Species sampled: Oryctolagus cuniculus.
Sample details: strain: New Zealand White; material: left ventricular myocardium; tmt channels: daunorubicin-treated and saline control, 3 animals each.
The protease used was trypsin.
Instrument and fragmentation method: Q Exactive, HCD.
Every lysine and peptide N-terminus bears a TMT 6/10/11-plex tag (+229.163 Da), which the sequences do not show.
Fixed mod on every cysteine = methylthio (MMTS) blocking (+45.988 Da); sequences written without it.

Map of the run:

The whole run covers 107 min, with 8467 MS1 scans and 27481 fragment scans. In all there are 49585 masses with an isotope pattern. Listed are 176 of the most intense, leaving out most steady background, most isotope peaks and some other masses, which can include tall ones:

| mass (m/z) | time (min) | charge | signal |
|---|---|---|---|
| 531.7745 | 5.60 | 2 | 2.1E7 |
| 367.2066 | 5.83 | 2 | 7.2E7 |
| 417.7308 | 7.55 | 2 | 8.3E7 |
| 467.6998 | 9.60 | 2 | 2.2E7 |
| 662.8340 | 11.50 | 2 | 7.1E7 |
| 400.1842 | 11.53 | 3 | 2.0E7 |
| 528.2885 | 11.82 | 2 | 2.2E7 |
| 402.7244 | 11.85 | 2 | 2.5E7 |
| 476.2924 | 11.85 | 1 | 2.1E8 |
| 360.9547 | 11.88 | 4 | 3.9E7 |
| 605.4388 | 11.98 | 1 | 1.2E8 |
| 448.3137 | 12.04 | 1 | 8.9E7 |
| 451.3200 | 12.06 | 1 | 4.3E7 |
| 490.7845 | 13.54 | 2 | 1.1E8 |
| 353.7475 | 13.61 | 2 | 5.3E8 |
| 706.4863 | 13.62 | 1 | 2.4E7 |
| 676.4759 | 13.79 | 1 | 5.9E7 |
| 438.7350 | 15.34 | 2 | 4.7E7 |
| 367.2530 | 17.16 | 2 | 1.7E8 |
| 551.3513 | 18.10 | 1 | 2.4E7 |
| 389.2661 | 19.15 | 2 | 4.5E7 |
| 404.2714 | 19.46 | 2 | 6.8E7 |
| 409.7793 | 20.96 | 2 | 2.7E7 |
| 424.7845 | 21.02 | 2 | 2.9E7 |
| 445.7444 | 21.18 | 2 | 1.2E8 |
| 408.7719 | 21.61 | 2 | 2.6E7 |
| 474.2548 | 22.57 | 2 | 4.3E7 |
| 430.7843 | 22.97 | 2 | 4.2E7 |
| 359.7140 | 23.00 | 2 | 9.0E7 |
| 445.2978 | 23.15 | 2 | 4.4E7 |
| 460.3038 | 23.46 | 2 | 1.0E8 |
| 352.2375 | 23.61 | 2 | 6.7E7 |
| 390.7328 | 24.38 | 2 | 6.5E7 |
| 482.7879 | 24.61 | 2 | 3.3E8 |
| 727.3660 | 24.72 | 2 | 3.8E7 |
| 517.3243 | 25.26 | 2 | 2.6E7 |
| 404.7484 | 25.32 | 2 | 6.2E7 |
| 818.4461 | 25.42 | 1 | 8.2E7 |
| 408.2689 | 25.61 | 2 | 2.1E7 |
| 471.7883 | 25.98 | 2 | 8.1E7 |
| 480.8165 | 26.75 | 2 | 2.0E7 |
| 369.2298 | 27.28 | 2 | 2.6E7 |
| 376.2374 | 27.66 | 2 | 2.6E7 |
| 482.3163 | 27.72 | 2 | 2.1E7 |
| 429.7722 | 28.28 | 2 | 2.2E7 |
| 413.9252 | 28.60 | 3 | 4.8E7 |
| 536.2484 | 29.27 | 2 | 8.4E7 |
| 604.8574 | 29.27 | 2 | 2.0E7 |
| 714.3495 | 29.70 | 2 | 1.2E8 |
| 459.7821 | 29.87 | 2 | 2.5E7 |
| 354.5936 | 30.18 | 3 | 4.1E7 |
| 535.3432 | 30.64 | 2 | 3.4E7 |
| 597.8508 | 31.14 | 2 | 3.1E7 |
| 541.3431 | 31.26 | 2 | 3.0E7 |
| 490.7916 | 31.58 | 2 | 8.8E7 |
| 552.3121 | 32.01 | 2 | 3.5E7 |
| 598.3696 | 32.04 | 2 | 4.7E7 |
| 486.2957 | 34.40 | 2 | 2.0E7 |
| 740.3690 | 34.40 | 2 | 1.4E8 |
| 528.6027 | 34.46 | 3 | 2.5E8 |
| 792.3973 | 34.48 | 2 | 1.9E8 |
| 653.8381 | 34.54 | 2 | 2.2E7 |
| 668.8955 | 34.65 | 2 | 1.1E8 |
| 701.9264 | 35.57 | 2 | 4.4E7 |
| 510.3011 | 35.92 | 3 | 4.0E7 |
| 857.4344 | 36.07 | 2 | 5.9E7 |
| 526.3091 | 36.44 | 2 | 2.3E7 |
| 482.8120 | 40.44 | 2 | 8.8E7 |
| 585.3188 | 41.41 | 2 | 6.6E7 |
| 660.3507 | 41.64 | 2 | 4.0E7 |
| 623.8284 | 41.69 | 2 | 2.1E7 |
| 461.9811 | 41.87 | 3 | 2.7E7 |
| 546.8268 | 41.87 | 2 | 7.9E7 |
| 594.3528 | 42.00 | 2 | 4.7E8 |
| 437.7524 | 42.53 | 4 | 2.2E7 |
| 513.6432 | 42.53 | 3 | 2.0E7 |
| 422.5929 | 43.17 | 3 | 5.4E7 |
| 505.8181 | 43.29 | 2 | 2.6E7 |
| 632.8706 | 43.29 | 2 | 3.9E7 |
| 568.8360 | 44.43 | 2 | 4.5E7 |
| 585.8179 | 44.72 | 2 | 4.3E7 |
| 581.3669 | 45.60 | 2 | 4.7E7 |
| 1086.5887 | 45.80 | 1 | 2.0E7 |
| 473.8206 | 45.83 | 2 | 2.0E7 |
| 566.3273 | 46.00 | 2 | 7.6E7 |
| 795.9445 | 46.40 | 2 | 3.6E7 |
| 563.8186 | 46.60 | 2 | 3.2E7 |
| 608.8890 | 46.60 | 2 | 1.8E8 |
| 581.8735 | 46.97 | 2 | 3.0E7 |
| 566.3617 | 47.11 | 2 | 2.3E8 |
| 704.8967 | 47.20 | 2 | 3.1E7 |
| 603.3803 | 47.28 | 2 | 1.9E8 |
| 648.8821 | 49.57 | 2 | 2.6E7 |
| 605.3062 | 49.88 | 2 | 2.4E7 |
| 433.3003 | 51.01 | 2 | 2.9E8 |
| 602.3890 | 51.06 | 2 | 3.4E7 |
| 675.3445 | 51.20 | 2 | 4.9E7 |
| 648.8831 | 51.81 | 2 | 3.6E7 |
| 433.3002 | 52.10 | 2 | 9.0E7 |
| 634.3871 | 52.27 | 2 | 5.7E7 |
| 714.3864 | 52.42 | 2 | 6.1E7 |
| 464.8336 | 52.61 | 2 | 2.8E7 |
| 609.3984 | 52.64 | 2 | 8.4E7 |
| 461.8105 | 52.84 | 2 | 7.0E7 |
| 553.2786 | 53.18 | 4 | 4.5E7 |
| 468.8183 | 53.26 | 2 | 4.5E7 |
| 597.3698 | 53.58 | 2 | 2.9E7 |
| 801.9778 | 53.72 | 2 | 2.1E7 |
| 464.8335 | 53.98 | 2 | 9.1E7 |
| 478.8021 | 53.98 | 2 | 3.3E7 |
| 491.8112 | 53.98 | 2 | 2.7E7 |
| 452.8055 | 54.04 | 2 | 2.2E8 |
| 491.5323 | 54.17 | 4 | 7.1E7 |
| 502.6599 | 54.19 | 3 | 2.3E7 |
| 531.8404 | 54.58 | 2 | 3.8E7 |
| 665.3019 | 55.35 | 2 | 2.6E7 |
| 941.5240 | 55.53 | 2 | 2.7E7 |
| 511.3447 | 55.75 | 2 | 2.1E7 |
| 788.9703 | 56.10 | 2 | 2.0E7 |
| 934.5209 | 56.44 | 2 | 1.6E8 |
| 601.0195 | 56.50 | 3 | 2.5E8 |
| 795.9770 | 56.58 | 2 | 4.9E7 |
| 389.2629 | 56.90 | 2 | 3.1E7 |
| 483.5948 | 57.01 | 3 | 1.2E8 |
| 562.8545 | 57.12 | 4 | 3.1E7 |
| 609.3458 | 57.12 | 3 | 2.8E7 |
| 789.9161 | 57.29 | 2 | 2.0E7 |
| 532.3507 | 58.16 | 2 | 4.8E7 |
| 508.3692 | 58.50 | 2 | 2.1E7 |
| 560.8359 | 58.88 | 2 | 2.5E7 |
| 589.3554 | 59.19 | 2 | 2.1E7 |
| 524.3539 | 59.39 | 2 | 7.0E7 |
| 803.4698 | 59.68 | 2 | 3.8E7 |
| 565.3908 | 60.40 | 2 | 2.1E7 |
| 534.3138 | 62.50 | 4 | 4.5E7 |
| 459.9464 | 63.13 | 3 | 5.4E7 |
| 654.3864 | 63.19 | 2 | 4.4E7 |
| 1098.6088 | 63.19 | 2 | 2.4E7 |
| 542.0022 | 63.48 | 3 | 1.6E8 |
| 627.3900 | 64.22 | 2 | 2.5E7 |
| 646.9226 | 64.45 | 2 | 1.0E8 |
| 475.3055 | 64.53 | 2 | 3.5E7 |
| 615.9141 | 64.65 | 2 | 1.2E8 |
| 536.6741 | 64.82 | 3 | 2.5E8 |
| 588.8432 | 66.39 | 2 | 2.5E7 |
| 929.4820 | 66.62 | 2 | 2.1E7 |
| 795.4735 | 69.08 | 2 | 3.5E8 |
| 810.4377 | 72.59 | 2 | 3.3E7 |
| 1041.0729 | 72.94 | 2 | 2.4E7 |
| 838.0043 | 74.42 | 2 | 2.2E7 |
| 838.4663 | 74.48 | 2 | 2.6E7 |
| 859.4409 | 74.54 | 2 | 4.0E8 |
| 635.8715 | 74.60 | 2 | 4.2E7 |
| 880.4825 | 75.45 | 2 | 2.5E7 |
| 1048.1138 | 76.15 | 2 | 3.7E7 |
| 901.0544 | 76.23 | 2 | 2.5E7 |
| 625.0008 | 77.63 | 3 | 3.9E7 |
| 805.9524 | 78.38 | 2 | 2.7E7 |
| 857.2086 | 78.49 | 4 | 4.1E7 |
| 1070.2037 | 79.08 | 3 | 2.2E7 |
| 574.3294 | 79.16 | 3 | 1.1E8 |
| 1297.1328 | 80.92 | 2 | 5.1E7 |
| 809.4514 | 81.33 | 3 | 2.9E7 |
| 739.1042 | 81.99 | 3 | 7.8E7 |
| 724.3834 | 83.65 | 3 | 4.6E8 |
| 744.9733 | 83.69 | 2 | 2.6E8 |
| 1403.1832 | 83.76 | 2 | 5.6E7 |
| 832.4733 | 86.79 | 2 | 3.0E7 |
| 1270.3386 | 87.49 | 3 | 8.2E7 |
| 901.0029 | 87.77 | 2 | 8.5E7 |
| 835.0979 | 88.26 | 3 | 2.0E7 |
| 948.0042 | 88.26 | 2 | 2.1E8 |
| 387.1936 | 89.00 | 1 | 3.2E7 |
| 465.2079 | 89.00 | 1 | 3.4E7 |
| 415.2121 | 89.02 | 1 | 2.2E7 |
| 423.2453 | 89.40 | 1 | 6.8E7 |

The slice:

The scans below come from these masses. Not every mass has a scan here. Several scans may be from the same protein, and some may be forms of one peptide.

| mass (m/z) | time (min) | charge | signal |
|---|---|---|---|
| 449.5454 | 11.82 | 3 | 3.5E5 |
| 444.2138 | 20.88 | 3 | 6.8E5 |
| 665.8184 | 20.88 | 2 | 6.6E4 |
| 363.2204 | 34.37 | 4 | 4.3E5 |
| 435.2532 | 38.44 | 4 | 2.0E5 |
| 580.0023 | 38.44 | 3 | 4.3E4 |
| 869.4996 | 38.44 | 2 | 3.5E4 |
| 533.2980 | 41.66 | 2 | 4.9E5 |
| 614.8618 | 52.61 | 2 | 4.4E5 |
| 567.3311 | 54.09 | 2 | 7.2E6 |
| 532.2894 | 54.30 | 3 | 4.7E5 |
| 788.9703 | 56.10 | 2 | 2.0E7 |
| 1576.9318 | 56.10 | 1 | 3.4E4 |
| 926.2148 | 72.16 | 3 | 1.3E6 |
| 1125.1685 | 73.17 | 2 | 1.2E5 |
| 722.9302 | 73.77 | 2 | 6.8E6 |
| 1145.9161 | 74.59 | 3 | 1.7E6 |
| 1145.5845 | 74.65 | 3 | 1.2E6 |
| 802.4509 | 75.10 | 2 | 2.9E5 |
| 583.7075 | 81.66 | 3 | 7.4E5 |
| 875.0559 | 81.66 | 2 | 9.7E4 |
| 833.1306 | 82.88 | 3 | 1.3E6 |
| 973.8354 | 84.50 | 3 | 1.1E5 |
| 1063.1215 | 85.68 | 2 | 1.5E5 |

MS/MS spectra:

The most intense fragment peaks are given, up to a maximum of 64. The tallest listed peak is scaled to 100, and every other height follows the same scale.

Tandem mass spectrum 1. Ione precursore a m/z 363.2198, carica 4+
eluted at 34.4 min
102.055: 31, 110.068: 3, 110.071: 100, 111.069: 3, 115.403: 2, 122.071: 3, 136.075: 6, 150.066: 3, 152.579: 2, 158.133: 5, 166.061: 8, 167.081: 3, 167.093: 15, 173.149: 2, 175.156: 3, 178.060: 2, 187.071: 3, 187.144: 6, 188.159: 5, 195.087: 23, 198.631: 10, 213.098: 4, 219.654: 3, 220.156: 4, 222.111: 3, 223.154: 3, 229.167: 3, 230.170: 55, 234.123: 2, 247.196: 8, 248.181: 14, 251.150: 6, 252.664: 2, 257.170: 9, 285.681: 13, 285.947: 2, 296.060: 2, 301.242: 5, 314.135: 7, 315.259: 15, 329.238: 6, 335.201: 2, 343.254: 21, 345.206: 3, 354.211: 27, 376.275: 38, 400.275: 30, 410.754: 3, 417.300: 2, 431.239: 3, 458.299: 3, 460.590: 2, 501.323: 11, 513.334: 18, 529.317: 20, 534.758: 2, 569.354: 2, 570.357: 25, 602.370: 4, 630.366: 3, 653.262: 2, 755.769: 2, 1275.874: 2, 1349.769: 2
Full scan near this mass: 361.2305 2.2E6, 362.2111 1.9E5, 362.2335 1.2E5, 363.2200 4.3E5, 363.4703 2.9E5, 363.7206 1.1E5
Ions assigned: immonium E at 102.06 | immonium H at 110.07 | int. HG-CO at 167.09 | int. GE at 187.07 | int. HG at 195.09 | int. IH-CO at 223.15 | whole tag at 230.17 | int. IH at 251.15 | y2++ at 257.17 | y3++ at 285.68 | a1+ at 315.26 | b1+ at 343.25 | y4++ at 354.21 | y1+ at 376.28 | b2+ at 400.28 | y5++ at 410.75 | a3+ at 501.32 | y2+ at 513.33 | b3+ at 529.32 | y3+ at 570.36 | a4+ at 602.37 | b4+ at 630.37
Suggested sequence: IGETIHGHK
Confidence: 99%
Also possible: none in contention
From: Ribokinase (RBKS, A0A5F9CE01)

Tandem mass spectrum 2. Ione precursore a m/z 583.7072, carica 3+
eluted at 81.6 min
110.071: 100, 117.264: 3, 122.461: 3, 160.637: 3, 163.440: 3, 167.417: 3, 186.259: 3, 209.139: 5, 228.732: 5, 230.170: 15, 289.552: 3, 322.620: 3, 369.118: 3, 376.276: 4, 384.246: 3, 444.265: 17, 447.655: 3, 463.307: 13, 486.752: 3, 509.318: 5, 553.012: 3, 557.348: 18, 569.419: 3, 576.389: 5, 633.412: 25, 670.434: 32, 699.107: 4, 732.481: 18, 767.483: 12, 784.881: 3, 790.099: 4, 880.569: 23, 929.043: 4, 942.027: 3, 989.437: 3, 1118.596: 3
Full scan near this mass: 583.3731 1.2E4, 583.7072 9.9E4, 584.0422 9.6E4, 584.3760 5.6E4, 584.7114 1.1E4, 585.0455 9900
Ions assigned: immonium H at 110.07 | whole tag at 230.17 | y1+ at 376.28 | b2+ at 444.27 | y2+ at 463.31 | b7++ at 509.32 | b3+ at 557.35 | y3+ at 576.39 | y4+ at 633.41 | b4+ at 670.43 | y5+ at 732.48 | b5+ at 767.48 | b6+ at 880.57
Suggested sequence: VDLLPLHVGLSK
Confidence: 99%
Also possible: none in contention
From: Protein-glutamine gamma-glutamyltransferase 2 (TGM2, A0A5F9DRZ3)

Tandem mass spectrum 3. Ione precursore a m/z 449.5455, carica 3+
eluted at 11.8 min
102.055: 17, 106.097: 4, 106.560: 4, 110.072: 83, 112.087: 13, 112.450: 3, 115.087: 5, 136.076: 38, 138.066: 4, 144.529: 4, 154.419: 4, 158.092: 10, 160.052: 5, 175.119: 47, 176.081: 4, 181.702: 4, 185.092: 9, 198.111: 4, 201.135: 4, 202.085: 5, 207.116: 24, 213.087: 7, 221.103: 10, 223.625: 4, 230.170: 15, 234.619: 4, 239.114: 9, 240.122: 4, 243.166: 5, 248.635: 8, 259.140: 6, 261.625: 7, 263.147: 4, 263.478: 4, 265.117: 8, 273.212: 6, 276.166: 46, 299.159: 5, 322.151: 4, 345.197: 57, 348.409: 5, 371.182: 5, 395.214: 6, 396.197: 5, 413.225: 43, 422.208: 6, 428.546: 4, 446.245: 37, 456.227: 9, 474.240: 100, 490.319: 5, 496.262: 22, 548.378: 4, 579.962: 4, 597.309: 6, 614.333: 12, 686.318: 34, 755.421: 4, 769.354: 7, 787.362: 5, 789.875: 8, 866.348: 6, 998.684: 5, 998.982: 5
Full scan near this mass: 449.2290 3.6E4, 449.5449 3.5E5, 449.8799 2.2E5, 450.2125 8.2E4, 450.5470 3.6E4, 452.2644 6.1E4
Ions assigned: immonium E at 102.06 | immonium H at 110.07 | immonium R-NH3 at 112.09 | y1-NH3+ at 158.09 | y1+ at 175.12 | int. PD-CO at 185.09 | y3-H2O++ at 198.11 | y3++ at 207.12 | int. PD at 213.09 | int. HT-H2O at 221.10 | whole tag at 230.17 | int. HT at 239.11 | y2-NH3+ at 259.14 | y2+ at 276.17 | y5-H2O++ at 322.15 | b1+ at 345.20 | y3-H2O+ at 395.21 | y3-NH3+ at 396.20 | y3+ at 413.23 | a2+ at 446.25 | b2-H2O+ at 456.23 | b2+ at 474.24 | y4-CH4SO+ at 496.26 | y5-CH4SO+ at 597.31 | b4+ at 686.32 | b5-H2O+ at 769.35 | b5+ at 787.36
Suggested sequence: DEPDTM[+15.9949]HTR
Confidence: 99%
Also possible: none in contention
From: Desmocollin 2 (DSC2, A0A5F9CZD8)

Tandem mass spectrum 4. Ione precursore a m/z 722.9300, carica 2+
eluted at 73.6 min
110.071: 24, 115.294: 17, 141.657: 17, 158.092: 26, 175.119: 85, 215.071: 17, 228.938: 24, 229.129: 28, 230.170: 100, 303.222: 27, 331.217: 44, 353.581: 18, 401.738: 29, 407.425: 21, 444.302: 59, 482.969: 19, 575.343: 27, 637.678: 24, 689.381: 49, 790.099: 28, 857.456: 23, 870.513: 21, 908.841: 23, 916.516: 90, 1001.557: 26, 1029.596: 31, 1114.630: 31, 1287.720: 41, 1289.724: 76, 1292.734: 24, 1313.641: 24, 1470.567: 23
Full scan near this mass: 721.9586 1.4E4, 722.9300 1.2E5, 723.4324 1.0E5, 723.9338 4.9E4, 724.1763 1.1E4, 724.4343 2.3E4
Ions assigned: y1-NH3+ at 158.09 | y1+ at 175.12 | y2-NH3+ at 229.13 | whole tag at 230.17 | a1+ at 303.22 | b1+ at 331.22 | b2+ at 444.30 | b3+ at 575.34 | b4+ at 689.38 | y9+ at 870.51 | b7+ at 916.52 | y10+ at 1001.56 | b8+ at 1029.60 | y11+ at 1114.63
Suggested sequence: TLMNLGGLAVAR
Confidence: 99%
Also possible: none in contention
From: Transgelin (TAGLN2, G1TKE3)

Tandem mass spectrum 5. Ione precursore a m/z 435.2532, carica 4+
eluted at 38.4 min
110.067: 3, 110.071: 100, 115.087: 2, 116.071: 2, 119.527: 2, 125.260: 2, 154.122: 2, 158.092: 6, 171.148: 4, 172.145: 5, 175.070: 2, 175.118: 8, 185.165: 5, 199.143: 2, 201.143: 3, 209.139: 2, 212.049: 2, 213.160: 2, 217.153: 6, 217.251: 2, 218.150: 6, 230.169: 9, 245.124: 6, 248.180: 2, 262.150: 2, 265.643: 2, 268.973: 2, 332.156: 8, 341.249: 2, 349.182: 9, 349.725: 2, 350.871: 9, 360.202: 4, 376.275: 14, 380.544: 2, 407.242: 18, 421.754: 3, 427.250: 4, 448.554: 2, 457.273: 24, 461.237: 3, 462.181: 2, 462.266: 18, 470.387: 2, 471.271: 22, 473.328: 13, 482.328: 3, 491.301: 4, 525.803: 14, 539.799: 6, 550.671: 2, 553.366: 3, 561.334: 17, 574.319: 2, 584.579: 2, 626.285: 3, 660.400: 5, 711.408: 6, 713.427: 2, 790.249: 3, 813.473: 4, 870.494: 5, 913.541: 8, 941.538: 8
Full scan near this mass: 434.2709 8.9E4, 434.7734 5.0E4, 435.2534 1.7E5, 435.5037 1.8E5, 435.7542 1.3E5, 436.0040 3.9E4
Ions assigned: immonium H at 110.07 | y1-NH3+ at 158.09 | int. VV-CO at 171.15 | int. SS at 175.07 | y1+ at 175.12 | int. VI-CO at 185.17 | int. VV at 199.14 | int. VI at 213.16 | whole tag at 230.17 | y2-NH3+ at 245.12 | y2+ at 262.15 | y3-NH3+ at 332.16 | y3+ at 349.18 | b4++ at 349.73 | b8+++ at 360.20 | b5++ at 407.24 | y4+ at 462.27 | b7++ at 471.27 | b2-NH3+ at 482.33 | b8++ at 539.80 | b3-NH3+ at 553.37 | y5+ at 561.33 | y6+ at 660.40 | b5+ at 813.47 | b6+ at 870.49 | a7+ at 913.54 | b7+ at 941.54
Suggested sequence: RLAQDGAHVVISSR
Confidence: 99%
Also possible: none in contention
From: Dehydrogenase/reductase SDR family member 4 (DHRS4, Q9GKX2)

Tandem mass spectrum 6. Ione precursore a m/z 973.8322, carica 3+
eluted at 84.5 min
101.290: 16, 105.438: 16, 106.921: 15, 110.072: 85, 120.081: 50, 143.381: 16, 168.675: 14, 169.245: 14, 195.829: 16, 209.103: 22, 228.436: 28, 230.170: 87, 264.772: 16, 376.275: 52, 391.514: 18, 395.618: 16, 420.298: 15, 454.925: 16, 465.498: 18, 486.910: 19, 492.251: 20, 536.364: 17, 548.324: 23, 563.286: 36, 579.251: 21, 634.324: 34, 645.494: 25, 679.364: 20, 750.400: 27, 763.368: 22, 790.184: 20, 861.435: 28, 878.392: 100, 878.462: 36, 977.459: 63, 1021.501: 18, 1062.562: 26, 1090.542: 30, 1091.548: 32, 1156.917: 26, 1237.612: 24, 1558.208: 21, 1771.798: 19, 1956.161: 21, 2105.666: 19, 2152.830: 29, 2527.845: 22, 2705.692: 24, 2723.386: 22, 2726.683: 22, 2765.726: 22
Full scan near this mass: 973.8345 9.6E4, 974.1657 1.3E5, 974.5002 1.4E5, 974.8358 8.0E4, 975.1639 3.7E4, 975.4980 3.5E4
Ions assigned: immonium H at 110.07 | immonium F at 120.08 | int. HA at 209.10 | whole tag at 230.17 | y1+ at 376.28 | b2+ at 492.25 | y3+ at 548.32 | b3+ at 563.29 | b4+ at 634.32 | y4+ at 679.36 | y5+ at 750.40 | b5+ at 763.37 | y6-NH3+ at 861.44 | b6+ at 878.39 | y6+ at 878.46 | b7+ at 977.46 | b8+ at 1090.54 | b8+ isotope at 1091.55 | b9+ at 1237.61
Suggested sequence: CLAAEDVIFIGPDTHAIQAMGDK
Confidence: 99%
Also possible: none in contention
From: Propionyl-CoA carboxylase subunit alpha (PCCA, A0A5F9DGI6)

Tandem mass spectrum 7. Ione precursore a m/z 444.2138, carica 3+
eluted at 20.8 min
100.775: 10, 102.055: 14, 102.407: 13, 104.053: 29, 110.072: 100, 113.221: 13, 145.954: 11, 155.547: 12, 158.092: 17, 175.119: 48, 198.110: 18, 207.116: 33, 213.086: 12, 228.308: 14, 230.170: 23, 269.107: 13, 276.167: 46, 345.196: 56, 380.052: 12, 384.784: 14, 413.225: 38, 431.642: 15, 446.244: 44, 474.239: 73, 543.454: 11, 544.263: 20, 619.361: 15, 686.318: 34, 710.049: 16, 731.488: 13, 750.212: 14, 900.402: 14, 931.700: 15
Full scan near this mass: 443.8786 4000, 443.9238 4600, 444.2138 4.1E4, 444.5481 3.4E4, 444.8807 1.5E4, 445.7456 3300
Against scan 3, the neutral mass is about 16.00 Da lighter. Recurring here: that scan's b1+, b2+, b4+, y1+, y2+, y3+ and y3++.
Ions assigned: immonium E at 102.06 | immonium M at 104.05 | immonium H at 110.07 | y1-NH3+ at 158.09 | y1+ at 175.12 | y3-H2O++ at 198.11 | y3++ at 207.12 | int. PD at 213.09 | whole tag at 230.17 | int. MH at 269.11 | y2+ at 276.17 | b1+ at 345.20 | y3+ at 413.23 | a2+ at 446.24 | b2+ at 474.24 | y4+ at 544.26 | b4+ at 686.32 | b6-H2O+ at 900.40
Suggested sequence: DEPDTMHTR
Confidence: 99%
Also possible: none in contention
From: Desmocollin 2 (DSC2, A0A5F9CZD8)

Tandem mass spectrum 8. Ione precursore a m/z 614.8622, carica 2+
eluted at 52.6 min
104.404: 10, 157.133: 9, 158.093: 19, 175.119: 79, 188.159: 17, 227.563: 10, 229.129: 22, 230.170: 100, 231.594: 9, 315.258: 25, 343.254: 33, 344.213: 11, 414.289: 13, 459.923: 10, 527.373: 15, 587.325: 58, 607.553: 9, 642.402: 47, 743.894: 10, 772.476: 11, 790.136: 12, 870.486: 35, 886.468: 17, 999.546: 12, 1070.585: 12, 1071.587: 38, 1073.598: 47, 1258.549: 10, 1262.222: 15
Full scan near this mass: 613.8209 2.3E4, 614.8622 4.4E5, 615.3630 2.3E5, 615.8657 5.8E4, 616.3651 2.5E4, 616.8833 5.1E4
Ions assigned: y1-NH3+ at 158.09 | y1+ at 175.12 | y2-NH3+ at 229.13 | whole tag at 230.17 | a1+ at 315.26 | b1+ at 343.25 | b2+ at 414.29 | b3+ at 527.37 | y6+ at 587.33 | b4+ at 642.40 | b7+ at 870.49 | y9+ at 886.47
Suggested sequence: LALDNGGLAR
Confidence: 80%
Also possible: none in contention
From: Inter-alpha-trypsin inhibitor heavy chain4 (ITI-HC4, Q9GLY4), if the peptide is right

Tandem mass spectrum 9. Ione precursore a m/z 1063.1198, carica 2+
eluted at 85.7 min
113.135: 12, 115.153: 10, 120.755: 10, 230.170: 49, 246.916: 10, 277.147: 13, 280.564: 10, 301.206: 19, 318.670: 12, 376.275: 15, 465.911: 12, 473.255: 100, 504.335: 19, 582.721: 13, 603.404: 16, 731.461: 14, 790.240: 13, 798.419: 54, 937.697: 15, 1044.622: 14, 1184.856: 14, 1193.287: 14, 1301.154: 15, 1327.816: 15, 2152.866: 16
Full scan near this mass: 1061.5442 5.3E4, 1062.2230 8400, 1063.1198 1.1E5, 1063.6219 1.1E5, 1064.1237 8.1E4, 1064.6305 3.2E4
Ions assigned: whole tag at 230.17 | b1+ at 301.21 | y1+ at 376.28 | b3+ at 473.26 | y2+ at 504.34 | y3+ at 603.40 | y4+ at 731.46 | b6+ at 798.42 | y7+ at 1044.62 | y10+ at 1327.82
Suggested sequence: AGDPLDLVALAEQVQK
Confidence: 99%
Also possible: none in contention
From: Chromosome 1 open reading frame 50 (C1orf50, G1TZE5)

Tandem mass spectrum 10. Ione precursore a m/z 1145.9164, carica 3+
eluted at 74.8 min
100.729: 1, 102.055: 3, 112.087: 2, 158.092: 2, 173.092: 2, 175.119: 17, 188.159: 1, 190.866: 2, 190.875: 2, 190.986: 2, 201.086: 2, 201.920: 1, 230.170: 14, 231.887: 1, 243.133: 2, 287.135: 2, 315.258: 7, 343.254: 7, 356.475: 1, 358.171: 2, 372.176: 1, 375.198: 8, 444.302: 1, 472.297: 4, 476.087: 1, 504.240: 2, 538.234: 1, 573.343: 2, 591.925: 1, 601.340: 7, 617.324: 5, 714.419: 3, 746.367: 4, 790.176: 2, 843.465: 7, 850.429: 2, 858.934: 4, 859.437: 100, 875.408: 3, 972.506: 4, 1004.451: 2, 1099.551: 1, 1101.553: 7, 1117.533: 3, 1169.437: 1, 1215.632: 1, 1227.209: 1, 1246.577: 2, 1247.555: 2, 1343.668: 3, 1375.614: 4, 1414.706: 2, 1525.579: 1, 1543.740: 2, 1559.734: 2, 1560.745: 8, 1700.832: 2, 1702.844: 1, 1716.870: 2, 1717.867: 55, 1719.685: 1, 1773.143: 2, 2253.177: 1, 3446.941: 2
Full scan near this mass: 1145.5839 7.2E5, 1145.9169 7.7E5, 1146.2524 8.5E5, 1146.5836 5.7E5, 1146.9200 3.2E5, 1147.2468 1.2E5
Ions assigned: no ion series assigned
Suggested sequence: no reliable match

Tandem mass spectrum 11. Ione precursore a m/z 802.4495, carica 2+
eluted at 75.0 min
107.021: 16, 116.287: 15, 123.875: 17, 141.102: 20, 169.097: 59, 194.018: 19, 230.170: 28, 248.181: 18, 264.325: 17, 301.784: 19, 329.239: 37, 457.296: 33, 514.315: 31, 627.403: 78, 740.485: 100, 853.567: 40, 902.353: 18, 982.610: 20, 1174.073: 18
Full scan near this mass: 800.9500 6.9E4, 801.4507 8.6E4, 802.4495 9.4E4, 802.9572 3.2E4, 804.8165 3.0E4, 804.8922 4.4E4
Ions assigned: int. PA-CO at 141.10 | int. PA at 169.10 | whole tag at 230.17 | b1+ at 329.24 | b2+ at 457.30 | b3+ at 514.32 | b4+ at 627.40 | b5+ at 740.49 | b6+ at 853.57 | b7+ at 982.61
Suggested sequence: VQGLLIEPAANSY
Confidence: 99%
Also possible: none in contention
From: Protein-glutamine gamma-glutamyltransferase 2 (TGM2, A0A5F9DRZ3)

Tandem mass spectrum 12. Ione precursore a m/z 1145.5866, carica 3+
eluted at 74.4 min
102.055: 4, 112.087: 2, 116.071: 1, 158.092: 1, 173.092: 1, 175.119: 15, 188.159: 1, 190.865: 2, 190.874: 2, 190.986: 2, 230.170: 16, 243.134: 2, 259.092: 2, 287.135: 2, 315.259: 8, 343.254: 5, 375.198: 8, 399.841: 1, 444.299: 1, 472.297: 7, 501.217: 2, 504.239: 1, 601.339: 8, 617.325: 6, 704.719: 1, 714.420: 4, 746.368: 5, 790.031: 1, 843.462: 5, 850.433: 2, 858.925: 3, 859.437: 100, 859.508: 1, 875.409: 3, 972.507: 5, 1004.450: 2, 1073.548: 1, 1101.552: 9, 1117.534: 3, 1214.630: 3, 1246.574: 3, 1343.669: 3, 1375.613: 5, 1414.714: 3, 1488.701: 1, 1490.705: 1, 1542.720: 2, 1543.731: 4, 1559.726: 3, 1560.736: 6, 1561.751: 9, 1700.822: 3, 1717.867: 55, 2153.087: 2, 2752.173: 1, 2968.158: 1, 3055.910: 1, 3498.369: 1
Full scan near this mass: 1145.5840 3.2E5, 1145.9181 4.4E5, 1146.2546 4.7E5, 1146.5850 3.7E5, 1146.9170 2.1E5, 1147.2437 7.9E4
Ions assigned: immonium E at 102.06 | immonium R-NH3 at 112.09 | y1-NH3+ at 158.09 | y1+ at 175.12 | whole tag at 230.17 | y12++ at 617.33 | y8+ at 843.46 | y17-H2O++ at 850.43 | y17++ at 859.44 | y9-H2O+ at 972.51 | y30++ at 1559.73 | b14-NH3+ at 1700.82 | b14+ at 1717.87
Suggested sequence: SYSNIPVPSLQGMNEGPSNSVGFSANSPVLR
Confidence: 60%
Also possible: none in contention
From: Nuclear receptor coactivator (NCOA1, G1T9E7), if the peptide is right

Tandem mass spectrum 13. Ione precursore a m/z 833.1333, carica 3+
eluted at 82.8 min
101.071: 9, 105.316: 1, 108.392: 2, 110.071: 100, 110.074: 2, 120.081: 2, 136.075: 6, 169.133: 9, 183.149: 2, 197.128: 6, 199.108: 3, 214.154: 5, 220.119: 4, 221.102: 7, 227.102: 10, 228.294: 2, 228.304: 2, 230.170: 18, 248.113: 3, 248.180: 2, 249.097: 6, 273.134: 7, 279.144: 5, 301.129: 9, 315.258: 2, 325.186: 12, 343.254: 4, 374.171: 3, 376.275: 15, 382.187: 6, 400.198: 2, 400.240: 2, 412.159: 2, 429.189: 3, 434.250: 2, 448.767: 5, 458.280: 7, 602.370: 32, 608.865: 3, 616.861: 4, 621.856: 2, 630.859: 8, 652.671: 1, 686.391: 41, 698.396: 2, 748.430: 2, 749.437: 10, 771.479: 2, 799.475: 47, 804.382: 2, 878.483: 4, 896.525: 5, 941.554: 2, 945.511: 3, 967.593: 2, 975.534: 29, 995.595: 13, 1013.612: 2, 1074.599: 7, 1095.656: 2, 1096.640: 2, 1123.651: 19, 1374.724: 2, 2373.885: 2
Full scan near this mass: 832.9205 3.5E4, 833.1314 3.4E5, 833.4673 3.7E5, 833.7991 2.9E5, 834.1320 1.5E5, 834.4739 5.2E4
Ions assigned: immonium Q at 101.07 | immonium H at 110.07 | immonium F at 120.08 | immonium Y at 136.08 | int. PV-CO at 169.13 | int. PV at 197.13 | int. PE-CO at 199.11 | int. PE at 227.10 | whole tag at 230.17 | int. HY-CO at 273.13 | int. HY at 301.13 | a1+ at 315.26 | int. PVQ at 325.19 | b1+ at 343.25 | int. PEF at 374.17 | y1+ at 376.28 | int. HYV at 400.20 | int. QHY at 429.19 | b2+ at 458.28 | y3+ at 602.37 | b9-H2O++ at 621.86 | b9++ at 630.86 | b4+ at 686.39 | y4+ at 749.44 | a5+ at 771.48 | b5+ at 799.48 | y5+ at 878.48 | b6+ at 896.53 | y6+ at 975.53 | b7+ at 995.60 | y7+ at 1074.60 | a8+ at 1095.66 | b8+ at 1123.65 | y9+ at 1374.72
Suggested sequence: LDLDIPVQHYVPEFPEK
Confidence: 99%
Also possible: none in contention
From: Serine beta-lactamase-like protein LACTB, mitochondrial (LACTB, A0A5F9CYY7)

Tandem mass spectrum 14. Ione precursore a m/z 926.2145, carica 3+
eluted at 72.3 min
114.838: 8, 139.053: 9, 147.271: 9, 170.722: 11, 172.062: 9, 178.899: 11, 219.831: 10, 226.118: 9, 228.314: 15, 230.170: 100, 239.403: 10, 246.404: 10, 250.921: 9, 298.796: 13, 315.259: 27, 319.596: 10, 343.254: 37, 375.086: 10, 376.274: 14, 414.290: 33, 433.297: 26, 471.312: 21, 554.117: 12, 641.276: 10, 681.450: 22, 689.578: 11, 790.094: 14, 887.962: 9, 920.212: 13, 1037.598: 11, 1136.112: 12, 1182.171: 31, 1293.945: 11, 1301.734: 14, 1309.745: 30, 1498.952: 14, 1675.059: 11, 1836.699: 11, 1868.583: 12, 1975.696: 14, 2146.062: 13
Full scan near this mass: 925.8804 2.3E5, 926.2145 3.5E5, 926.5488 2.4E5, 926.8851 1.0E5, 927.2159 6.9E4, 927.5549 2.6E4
Ions assigned: int. AGP at 226.12 | whole tag at 230.17 | a1+ at 315.26 | b1+ at 343.25 | y1+ at 376.27 | b2+ at 414.29 | y2+ at 433.30 | b3+ at 471.31 | b5+ at 681.45 | parent-NH3+++ at 920.21 | y12-NH3+ at 1301.73
Suggested sequence: LAGPLPAGGLRPGASVLTASGQAAGK picked at isotope +1
Confidence: 60%
Also possible: none in contention
From: CAF17 C-terminal domain-containing protein (LOC100354839, G1U487), if the peptide is right

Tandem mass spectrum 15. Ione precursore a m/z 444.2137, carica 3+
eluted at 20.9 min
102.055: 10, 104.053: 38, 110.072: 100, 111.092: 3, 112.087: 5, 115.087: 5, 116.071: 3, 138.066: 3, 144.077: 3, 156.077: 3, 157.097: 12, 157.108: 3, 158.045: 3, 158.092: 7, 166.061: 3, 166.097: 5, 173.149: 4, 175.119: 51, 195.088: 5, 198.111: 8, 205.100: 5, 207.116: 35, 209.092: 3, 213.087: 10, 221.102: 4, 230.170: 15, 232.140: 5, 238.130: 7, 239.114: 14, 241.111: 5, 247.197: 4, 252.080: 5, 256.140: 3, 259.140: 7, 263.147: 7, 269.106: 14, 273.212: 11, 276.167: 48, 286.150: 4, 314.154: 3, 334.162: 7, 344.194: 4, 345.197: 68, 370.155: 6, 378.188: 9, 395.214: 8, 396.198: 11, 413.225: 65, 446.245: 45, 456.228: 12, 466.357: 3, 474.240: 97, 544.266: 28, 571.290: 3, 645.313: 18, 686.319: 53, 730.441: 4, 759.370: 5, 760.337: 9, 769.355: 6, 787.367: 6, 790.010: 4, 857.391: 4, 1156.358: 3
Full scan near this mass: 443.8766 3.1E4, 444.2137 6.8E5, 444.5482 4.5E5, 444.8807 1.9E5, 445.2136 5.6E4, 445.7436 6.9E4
The same precursor as scan 7 and at about the same time. The peaks in common include that scan's b1+, b2+, b4+, y1+, y2+, y3+, y3++ and y4+.
Ions assigned: immonium E at 102.06 | immonium M at 104.05 | immonium H at 110.07 | immonium R-NH3 at 112.09 | y1-H2O+ at 157.11 | y1-NH3+ at 158.09 | y1+ at 175.12 | y3-H2O++ at 198.11 | y3++ at 207.12 | int. PD at 213.09 | int. HT-H2O at 221.10 | whole tag at 230.17 | int. HT at 239.11 | int. MH-CO at 241.11 | y2-NH3+ at 259.14 | int. MH at 269.11 | y2+ at 276.17 | y5-H2O++ at 314.15 | b1+ at 345.20 | int. TMH at 370.16 | y3-H2O+ at 395.21 | y3-NH3+ at 396.20 | y3+ at 413.23 | a2+ at 446.25 | b2-H2O+ at 456.23 | b2+ at 474.24 | y4+ at 544.27 | b3+ at 571.29 | y5+ at 645.31 | b4+ at 686.32 | a5+ at 759.37 | y6+ at 760.34 | b5-H2O+ at 769.36 | b5+ at 787.37 | y7+ at 857.39
Suggested sequence: DEPDTMHTR
Confidence: 99%
Also possible: none in contention
From: Desmocollin 2 (DSC2, A0A5F9CZD8)

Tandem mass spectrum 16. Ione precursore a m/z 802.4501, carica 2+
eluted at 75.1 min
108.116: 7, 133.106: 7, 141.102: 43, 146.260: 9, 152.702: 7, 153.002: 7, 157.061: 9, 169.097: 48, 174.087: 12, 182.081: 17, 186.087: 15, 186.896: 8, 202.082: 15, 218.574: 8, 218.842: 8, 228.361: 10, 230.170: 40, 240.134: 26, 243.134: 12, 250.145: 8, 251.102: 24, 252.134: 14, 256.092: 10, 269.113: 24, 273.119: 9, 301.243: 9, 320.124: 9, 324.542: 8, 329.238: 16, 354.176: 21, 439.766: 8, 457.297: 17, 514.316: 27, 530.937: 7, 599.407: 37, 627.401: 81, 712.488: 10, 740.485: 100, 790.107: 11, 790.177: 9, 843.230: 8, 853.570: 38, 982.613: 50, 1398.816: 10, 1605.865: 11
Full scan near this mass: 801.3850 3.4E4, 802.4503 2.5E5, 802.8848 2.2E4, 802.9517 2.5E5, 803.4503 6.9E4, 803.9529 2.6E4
The same precursor as scan 11 and at about the same time. Recurring here: that scan's b1+, b2+, b3+, b4+, b5+, b6+ and b7+.
Ions assigned: int. PA-CO at 141.10 | int. PA at 169.10 | int. NS-CO at 174.09 | y1+ at 182.08 | int. QG at 186.09 | int. NS at 202.08 | whole tag at 230.17 | int. PAA at 240.13 | int. IE at 243.13 | y2-H2O+ at 251.10 | y2+ at 269.11 | int. ANS at 273.12 | a1+ at 301.24 | b1+ at 329.24 | int. PAAN at 354.18 | b2+ at 457.30 | b3+ at 514.32 | a4+ at 599.41 | b4+ at 627.40 | a5+ at 712.49 | b5+ at 740.49 | b6+ at 853.57 | b7+ at 982.61
Suggested sequence: VQGLLIEPAANSY
Confidence: 99%
Also possible: none in contention
From: Protein-glutamine gamma-glutamyltransferase 2 (TGM2, A0A5F9DRZ3)

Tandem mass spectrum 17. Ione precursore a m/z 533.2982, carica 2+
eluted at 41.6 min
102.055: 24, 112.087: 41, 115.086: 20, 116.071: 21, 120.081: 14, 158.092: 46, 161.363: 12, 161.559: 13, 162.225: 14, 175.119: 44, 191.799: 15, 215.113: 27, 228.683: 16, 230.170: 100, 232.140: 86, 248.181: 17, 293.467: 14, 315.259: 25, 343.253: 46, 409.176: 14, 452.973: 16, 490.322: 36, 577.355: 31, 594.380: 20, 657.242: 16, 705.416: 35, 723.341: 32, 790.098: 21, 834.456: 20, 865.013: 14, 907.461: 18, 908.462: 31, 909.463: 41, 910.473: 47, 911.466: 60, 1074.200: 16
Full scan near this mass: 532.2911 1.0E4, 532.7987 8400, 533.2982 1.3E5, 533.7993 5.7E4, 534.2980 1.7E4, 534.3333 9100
Ions assigned: immonium E at 102.06 | immonium R-NH3 at 112.09 | immonium F at 120.08 | y1-NH3+ at 158.09 | y1+ at 175.12 | y2-NH3+ at 215.11 | whole tag at 230.17 | y2+ at 232.14 | a1+ at 315.26 | b1+ at 343.25 | b2+ at 490.32 | b3+ at 577.36 | b4+ at 705.42 | y6+ at 723.34 | b5+ at 834.46
Suggested sequence: LFSQEGR
Confidence: 85%
Also possible: none in contention
From: RNA-binding protein RO60 (RO60, G1T450)

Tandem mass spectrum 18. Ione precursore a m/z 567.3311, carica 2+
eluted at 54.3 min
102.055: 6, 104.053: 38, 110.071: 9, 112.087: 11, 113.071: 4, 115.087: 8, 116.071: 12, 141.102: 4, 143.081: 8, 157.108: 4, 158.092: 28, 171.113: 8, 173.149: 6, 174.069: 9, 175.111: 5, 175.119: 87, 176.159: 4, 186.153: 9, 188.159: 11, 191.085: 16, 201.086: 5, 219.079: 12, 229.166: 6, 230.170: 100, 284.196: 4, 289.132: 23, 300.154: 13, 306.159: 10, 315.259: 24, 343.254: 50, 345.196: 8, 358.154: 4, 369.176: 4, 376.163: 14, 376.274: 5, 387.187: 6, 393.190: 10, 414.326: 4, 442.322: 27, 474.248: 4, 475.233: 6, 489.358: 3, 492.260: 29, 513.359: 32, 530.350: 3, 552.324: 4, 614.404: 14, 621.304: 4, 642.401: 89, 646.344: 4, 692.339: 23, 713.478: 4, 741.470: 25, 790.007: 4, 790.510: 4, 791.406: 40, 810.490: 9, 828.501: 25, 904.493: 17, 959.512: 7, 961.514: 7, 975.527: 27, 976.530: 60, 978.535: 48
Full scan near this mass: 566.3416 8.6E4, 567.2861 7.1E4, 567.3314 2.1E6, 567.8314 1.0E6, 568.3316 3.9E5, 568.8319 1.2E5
Ions assigned: immonium E at 102.06 | immonium M at 104.05 | immonium R-NH3 at 112.09 | y1-H2O+ at 157.11 | y1-NH3+ at 158.09 | int. VA at 171.11 | y1+ at 175.12 | int. SM-CO at 191.09 | int. AE at 201.09 | int. SM at 219.08 | whole tag at 230.17 | y2-NH3+ at 289.13 | int. VAE at 300.15 | y2+ at 306.16 | a1+ at 315.26 | b1+ at 343.25 | y3-NH3+ at 376.16 | int. AEVS at 387.19 | y3+ at 393.19 | a2+ at 414.33 | b2+ at 442.32 | y4-H2O+ at 474.25 | y4-NH3+ at 475.23 | y4+ at 492.26 | b3+ at 513.36 | a4+ at 614.40 | y5+ at 621.30 | b4+ at 642.40 | y6+ at 692.34 | a5+ at 713.48 | b5+ at 741.47 | y7+ at 791.41 | b6-H2O+ at 810.49 | b6+ at 828.50
Suggested sequence: LVAEVSMR
Confidence: 99%
Also possible: none in contention
From: Protein-glutamine gamma-glutamyltransferase 2 (TGM2, A0A5F9DRZ3)

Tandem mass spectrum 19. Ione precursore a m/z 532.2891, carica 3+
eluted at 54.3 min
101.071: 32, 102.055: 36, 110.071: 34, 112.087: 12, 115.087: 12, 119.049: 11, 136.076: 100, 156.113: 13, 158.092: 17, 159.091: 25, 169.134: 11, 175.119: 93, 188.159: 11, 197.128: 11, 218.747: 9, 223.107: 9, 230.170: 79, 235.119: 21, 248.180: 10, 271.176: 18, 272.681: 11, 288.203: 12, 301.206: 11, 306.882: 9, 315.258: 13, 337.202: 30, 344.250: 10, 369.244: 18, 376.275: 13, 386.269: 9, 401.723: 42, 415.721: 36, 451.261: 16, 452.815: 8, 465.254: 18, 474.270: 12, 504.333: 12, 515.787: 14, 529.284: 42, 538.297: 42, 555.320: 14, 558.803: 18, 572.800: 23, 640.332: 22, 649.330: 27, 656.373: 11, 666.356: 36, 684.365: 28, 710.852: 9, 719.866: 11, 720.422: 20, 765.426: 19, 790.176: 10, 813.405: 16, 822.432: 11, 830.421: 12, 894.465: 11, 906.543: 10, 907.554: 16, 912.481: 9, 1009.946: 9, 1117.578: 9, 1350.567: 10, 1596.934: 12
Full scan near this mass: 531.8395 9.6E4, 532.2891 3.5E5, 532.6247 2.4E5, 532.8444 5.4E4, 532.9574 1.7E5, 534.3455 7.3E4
Ions assigned: immonium Q at 101.07 | immonium E at 102.06 | immonium R-NH3 at 112.09 | immonium Y at 136.08 | y1-NH3+ at 158.09 | immonium W at 159.09 | y1+ at 175.12 | whole tag at 230.17 | y2-NH3+ at 271.18 | y2+ at 288.20 | b1+ at 386.27 | b4++ at 415.72 | y3+ at 451.26 | b5++ at 465.25 | b6++ at 529.28 | y4+ at 538.30 | b2-NH3+ at 555.32 | b7++ at 572.80 | y5-NH3+ at 649.33 | y5+ at 666.36 | b3-NH3+ at 684.37 | y6+ at 765.43 | b4-NH3+ at 813.41 | y7+ at 894.47 | b5-NH3+ at 912.48
Suggested sequence: RWEEVQSYIR
Confidence: 99%
Also possible: none in contention
From: Kinectin 1 (KTN1, G1SZR7)

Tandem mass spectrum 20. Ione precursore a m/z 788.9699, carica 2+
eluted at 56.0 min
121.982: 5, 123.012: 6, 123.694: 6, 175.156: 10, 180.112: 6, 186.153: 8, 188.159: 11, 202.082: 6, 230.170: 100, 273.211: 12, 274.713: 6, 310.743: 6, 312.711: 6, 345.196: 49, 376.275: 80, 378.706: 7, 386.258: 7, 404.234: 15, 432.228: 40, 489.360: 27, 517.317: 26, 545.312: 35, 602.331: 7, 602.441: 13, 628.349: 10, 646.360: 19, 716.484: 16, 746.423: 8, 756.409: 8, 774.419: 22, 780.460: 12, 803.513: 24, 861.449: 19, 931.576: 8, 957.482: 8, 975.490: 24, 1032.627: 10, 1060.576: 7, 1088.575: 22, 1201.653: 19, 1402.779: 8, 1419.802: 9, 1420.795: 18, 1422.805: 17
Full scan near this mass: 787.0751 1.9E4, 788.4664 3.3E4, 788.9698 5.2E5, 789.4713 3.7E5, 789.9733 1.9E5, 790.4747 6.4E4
Ions assigned: int. SN at 202.08 | whole tag at 230.17 | b1+ at 345.20 | y1+ at 376.28 | a2+ at 404.23 | b2+ at 432.23 | y2+ at 489.36 | a3+ at 517.32 | b3+ at 545.31 | y3+ at 602.44 | b4-H2O+ at 628.35 | b4+ at 646.36 | y4+ at 716.48 | a5+ at 746.42 | b5-H2O+ at 756.41 | b5+ at 774.42 | parent-NH3++ at 780.46 | y5+ at 803.51 | b6+ at 861.45 | y6+ at 931.58 | b7-H2O+ at 957.48 | b7+ at 975.49 | y7+ at 1032.63 | a8+ at 1060.58 | b8+ at 1088.58 | b9+ at 1201.65
Suggested sequence: DSLTQSNLIK
Confidence: 99%
Also possible: none in contention
From: Protein-glutamine gamma-glutamyltransferase 2 (TGM2, A0A5F9DRZ3)

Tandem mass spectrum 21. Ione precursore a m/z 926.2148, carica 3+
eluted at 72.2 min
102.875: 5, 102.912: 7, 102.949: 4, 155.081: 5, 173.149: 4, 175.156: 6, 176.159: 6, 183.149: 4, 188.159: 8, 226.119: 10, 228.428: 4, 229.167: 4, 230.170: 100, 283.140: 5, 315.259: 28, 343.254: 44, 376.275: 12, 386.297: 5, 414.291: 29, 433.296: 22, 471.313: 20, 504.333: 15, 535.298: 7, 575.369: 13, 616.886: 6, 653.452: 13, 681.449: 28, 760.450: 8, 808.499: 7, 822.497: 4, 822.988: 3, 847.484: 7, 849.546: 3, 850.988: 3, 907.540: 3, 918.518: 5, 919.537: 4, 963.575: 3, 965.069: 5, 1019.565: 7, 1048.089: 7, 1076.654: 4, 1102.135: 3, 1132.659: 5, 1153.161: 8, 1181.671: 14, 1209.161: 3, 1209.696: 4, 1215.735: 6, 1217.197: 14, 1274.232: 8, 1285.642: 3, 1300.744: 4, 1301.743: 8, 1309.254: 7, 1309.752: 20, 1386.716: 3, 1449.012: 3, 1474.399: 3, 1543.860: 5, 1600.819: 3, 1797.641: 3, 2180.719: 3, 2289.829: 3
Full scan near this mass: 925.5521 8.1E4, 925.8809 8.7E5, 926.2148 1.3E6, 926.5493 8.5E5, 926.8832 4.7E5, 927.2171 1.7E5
Ions assigned: int. GP at 155.08 | int. AGP at 226.12 | whole tag at 230.17 | int. PAGG at 283.14 | a1+ at 315.26 | b1+ at 343.25 | y1+ at 376.28 | a2+ at 386.30 | b2+ at 414.29 | y2+ at 433.30 | b3+ at 471.31 | y3+ at 504.33 | y4+ at 575.37 | b11++ at 616.89 | a5+ at 653.45 | b5+ at 681.45 | y6+ at 760.45 | b16++ at 822.50 | y7+ at 847.48 | b7+ at 849.55 | y8+ at 918.52 | b9+ at 963.58 | b19++ at 965.07 | y9+ at 1019.57 | y21++ at 1048.09 | b10+ at 1076.65 | y10+ at 1132.66 | y23++ at 1153.16 | y24++ at 1181.67 | b11-NH3+ at 1215.74 | y25++ at 1217.20 | y12-H2O+ at 1300.74 | y12-H2O+ isotope at 1301.74 | y15+ at 1543.86
Suggested sequence: LAGPLPAGGLRPGASVLTASGQAAGK picked at isotope +1
Confidence: 99%
Also possible: none in contention
From: CAF17 C-terminal domain-containing protein (LOC100354839, G1U487)

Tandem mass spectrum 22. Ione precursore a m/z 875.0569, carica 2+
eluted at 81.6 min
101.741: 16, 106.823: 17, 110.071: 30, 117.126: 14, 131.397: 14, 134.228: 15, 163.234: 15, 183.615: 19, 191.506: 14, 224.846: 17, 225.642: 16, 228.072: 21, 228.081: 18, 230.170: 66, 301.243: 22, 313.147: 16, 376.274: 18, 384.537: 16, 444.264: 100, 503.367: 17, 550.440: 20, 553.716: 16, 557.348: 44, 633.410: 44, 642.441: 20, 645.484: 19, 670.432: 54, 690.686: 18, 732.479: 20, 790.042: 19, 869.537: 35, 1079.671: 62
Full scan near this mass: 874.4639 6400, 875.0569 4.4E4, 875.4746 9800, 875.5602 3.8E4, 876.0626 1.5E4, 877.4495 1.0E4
The same neutral mass as scan 2, in a different charge state and at about the same time. The peaks in common include that scan's b2+, b3+, b4+, y1+, y4+ and y5+.
Ions assigned: immonium H at 110.07 | whole tag at 230.17 | a1+ at 301.24 | y1+ at 376.27 | b2+ at 444.26 | b3+ at 557.35 | y4+ at 633.41 | a4+ at 642.44 | b4+ at 670.43 | y5+ at 732.48 | y6+ at 869.54 | y8+ at 1079.67
Suggested sequence: VDLLPLHVGLSK
Confidence: 99%
Also possible: none in contention
From: Protein-glutamine gamma-glutamyltransferase 2 (TGM2, A0A5F9DRZ3)

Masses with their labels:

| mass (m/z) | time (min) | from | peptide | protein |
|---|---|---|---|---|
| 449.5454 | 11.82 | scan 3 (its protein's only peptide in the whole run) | DEPDTM[+15.9949]HTR | DSC2 (rests on one peptide) |
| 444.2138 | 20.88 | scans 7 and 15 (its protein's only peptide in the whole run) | DEPDTMHTR | DSC2 (rests on one peptide) |
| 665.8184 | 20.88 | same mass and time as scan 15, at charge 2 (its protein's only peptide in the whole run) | DEPDTMHTR | DSC2 (rests on one peptide) |
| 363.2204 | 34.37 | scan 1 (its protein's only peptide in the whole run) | IGETIHGHK | RBKS (rests on one peptide) |
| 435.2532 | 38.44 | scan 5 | RLAQDGAHVVISSR | DHRS4 |
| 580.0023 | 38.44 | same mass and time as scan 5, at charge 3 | RLAQDGAHVVISSR | DHRS4 |
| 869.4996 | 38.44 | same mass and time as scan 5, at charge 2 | RLAQDGAHVVISSR | DHRS4 |
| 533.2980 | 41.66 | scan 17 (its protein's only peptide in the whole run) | LFSQEGR | RO60 (rests on one peptide) |
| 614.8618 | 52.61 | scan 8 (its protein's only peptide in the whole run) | LALDNGGLAR (uncertain) | ITI-HC4, if the peptide is right (rests on one peptide) |
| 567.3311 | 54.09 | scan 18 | LVAEVSMR | TGM2 |
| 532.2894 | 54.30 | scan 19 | RWEEVQSYIR | KTN1 |
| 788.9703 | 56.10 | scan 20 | DSLTQSNLIK | TGM2 |
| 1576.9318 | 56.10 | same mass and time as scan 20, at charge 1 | DSLTQSNLIK | TGM2 |
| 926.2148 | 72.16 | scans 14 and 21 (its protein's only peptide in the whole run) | LAGPLPAGGLRPGASVLTASGQAAGK picked at isotope +1 | CAF17 C-terminal domain-containing protein (G1U487) (rests on one peptide) |
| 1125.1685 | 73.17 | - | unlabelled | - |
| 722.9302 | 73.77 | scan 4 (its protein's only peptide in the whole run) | TLMNLGGLAVAR | TAGLN2 (rests on one peptide) |
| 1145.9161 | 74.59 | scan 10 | unlabelled | - |
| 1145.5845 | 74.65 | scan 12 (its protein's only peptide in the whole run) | SYSNIPVPSLQGMNEGPSNSVGFSANSPVLR (uncertain) | NCOA1, if the peptide is right (rests on one peptide) |
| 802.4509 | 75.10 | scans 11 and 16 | VQGLLIEPAANSY | TGM2 |
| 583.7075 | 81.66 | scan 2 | VDLLPLHVGLSK | TGM2 |
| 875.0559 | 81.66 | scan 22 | VDLLPLHVGLSK | TGM2 |
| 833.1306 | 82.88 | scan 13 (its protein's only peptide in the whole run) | LDLDIPVQHYVPEFPEK | LACTB (rests on one peptide) |
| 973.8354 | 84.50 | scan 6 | CLAAEDVIFIGPDTHAIQAMGDK | PCCA |
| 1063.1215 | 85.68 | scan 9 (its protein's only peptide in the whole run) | AGDPLDLVALAEQVQK | C1orf50 (rests on one peptide) |

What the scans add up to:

- Scans 2, 11, 16, 18, 20 and 22: 4 peptides of Protein-glutamine gamma-glutamyltransferase 2 (TGM2, A0A5F9DRZ3). These scans cover residues 705-727, 755-762 and 804-815 of its 839 residues.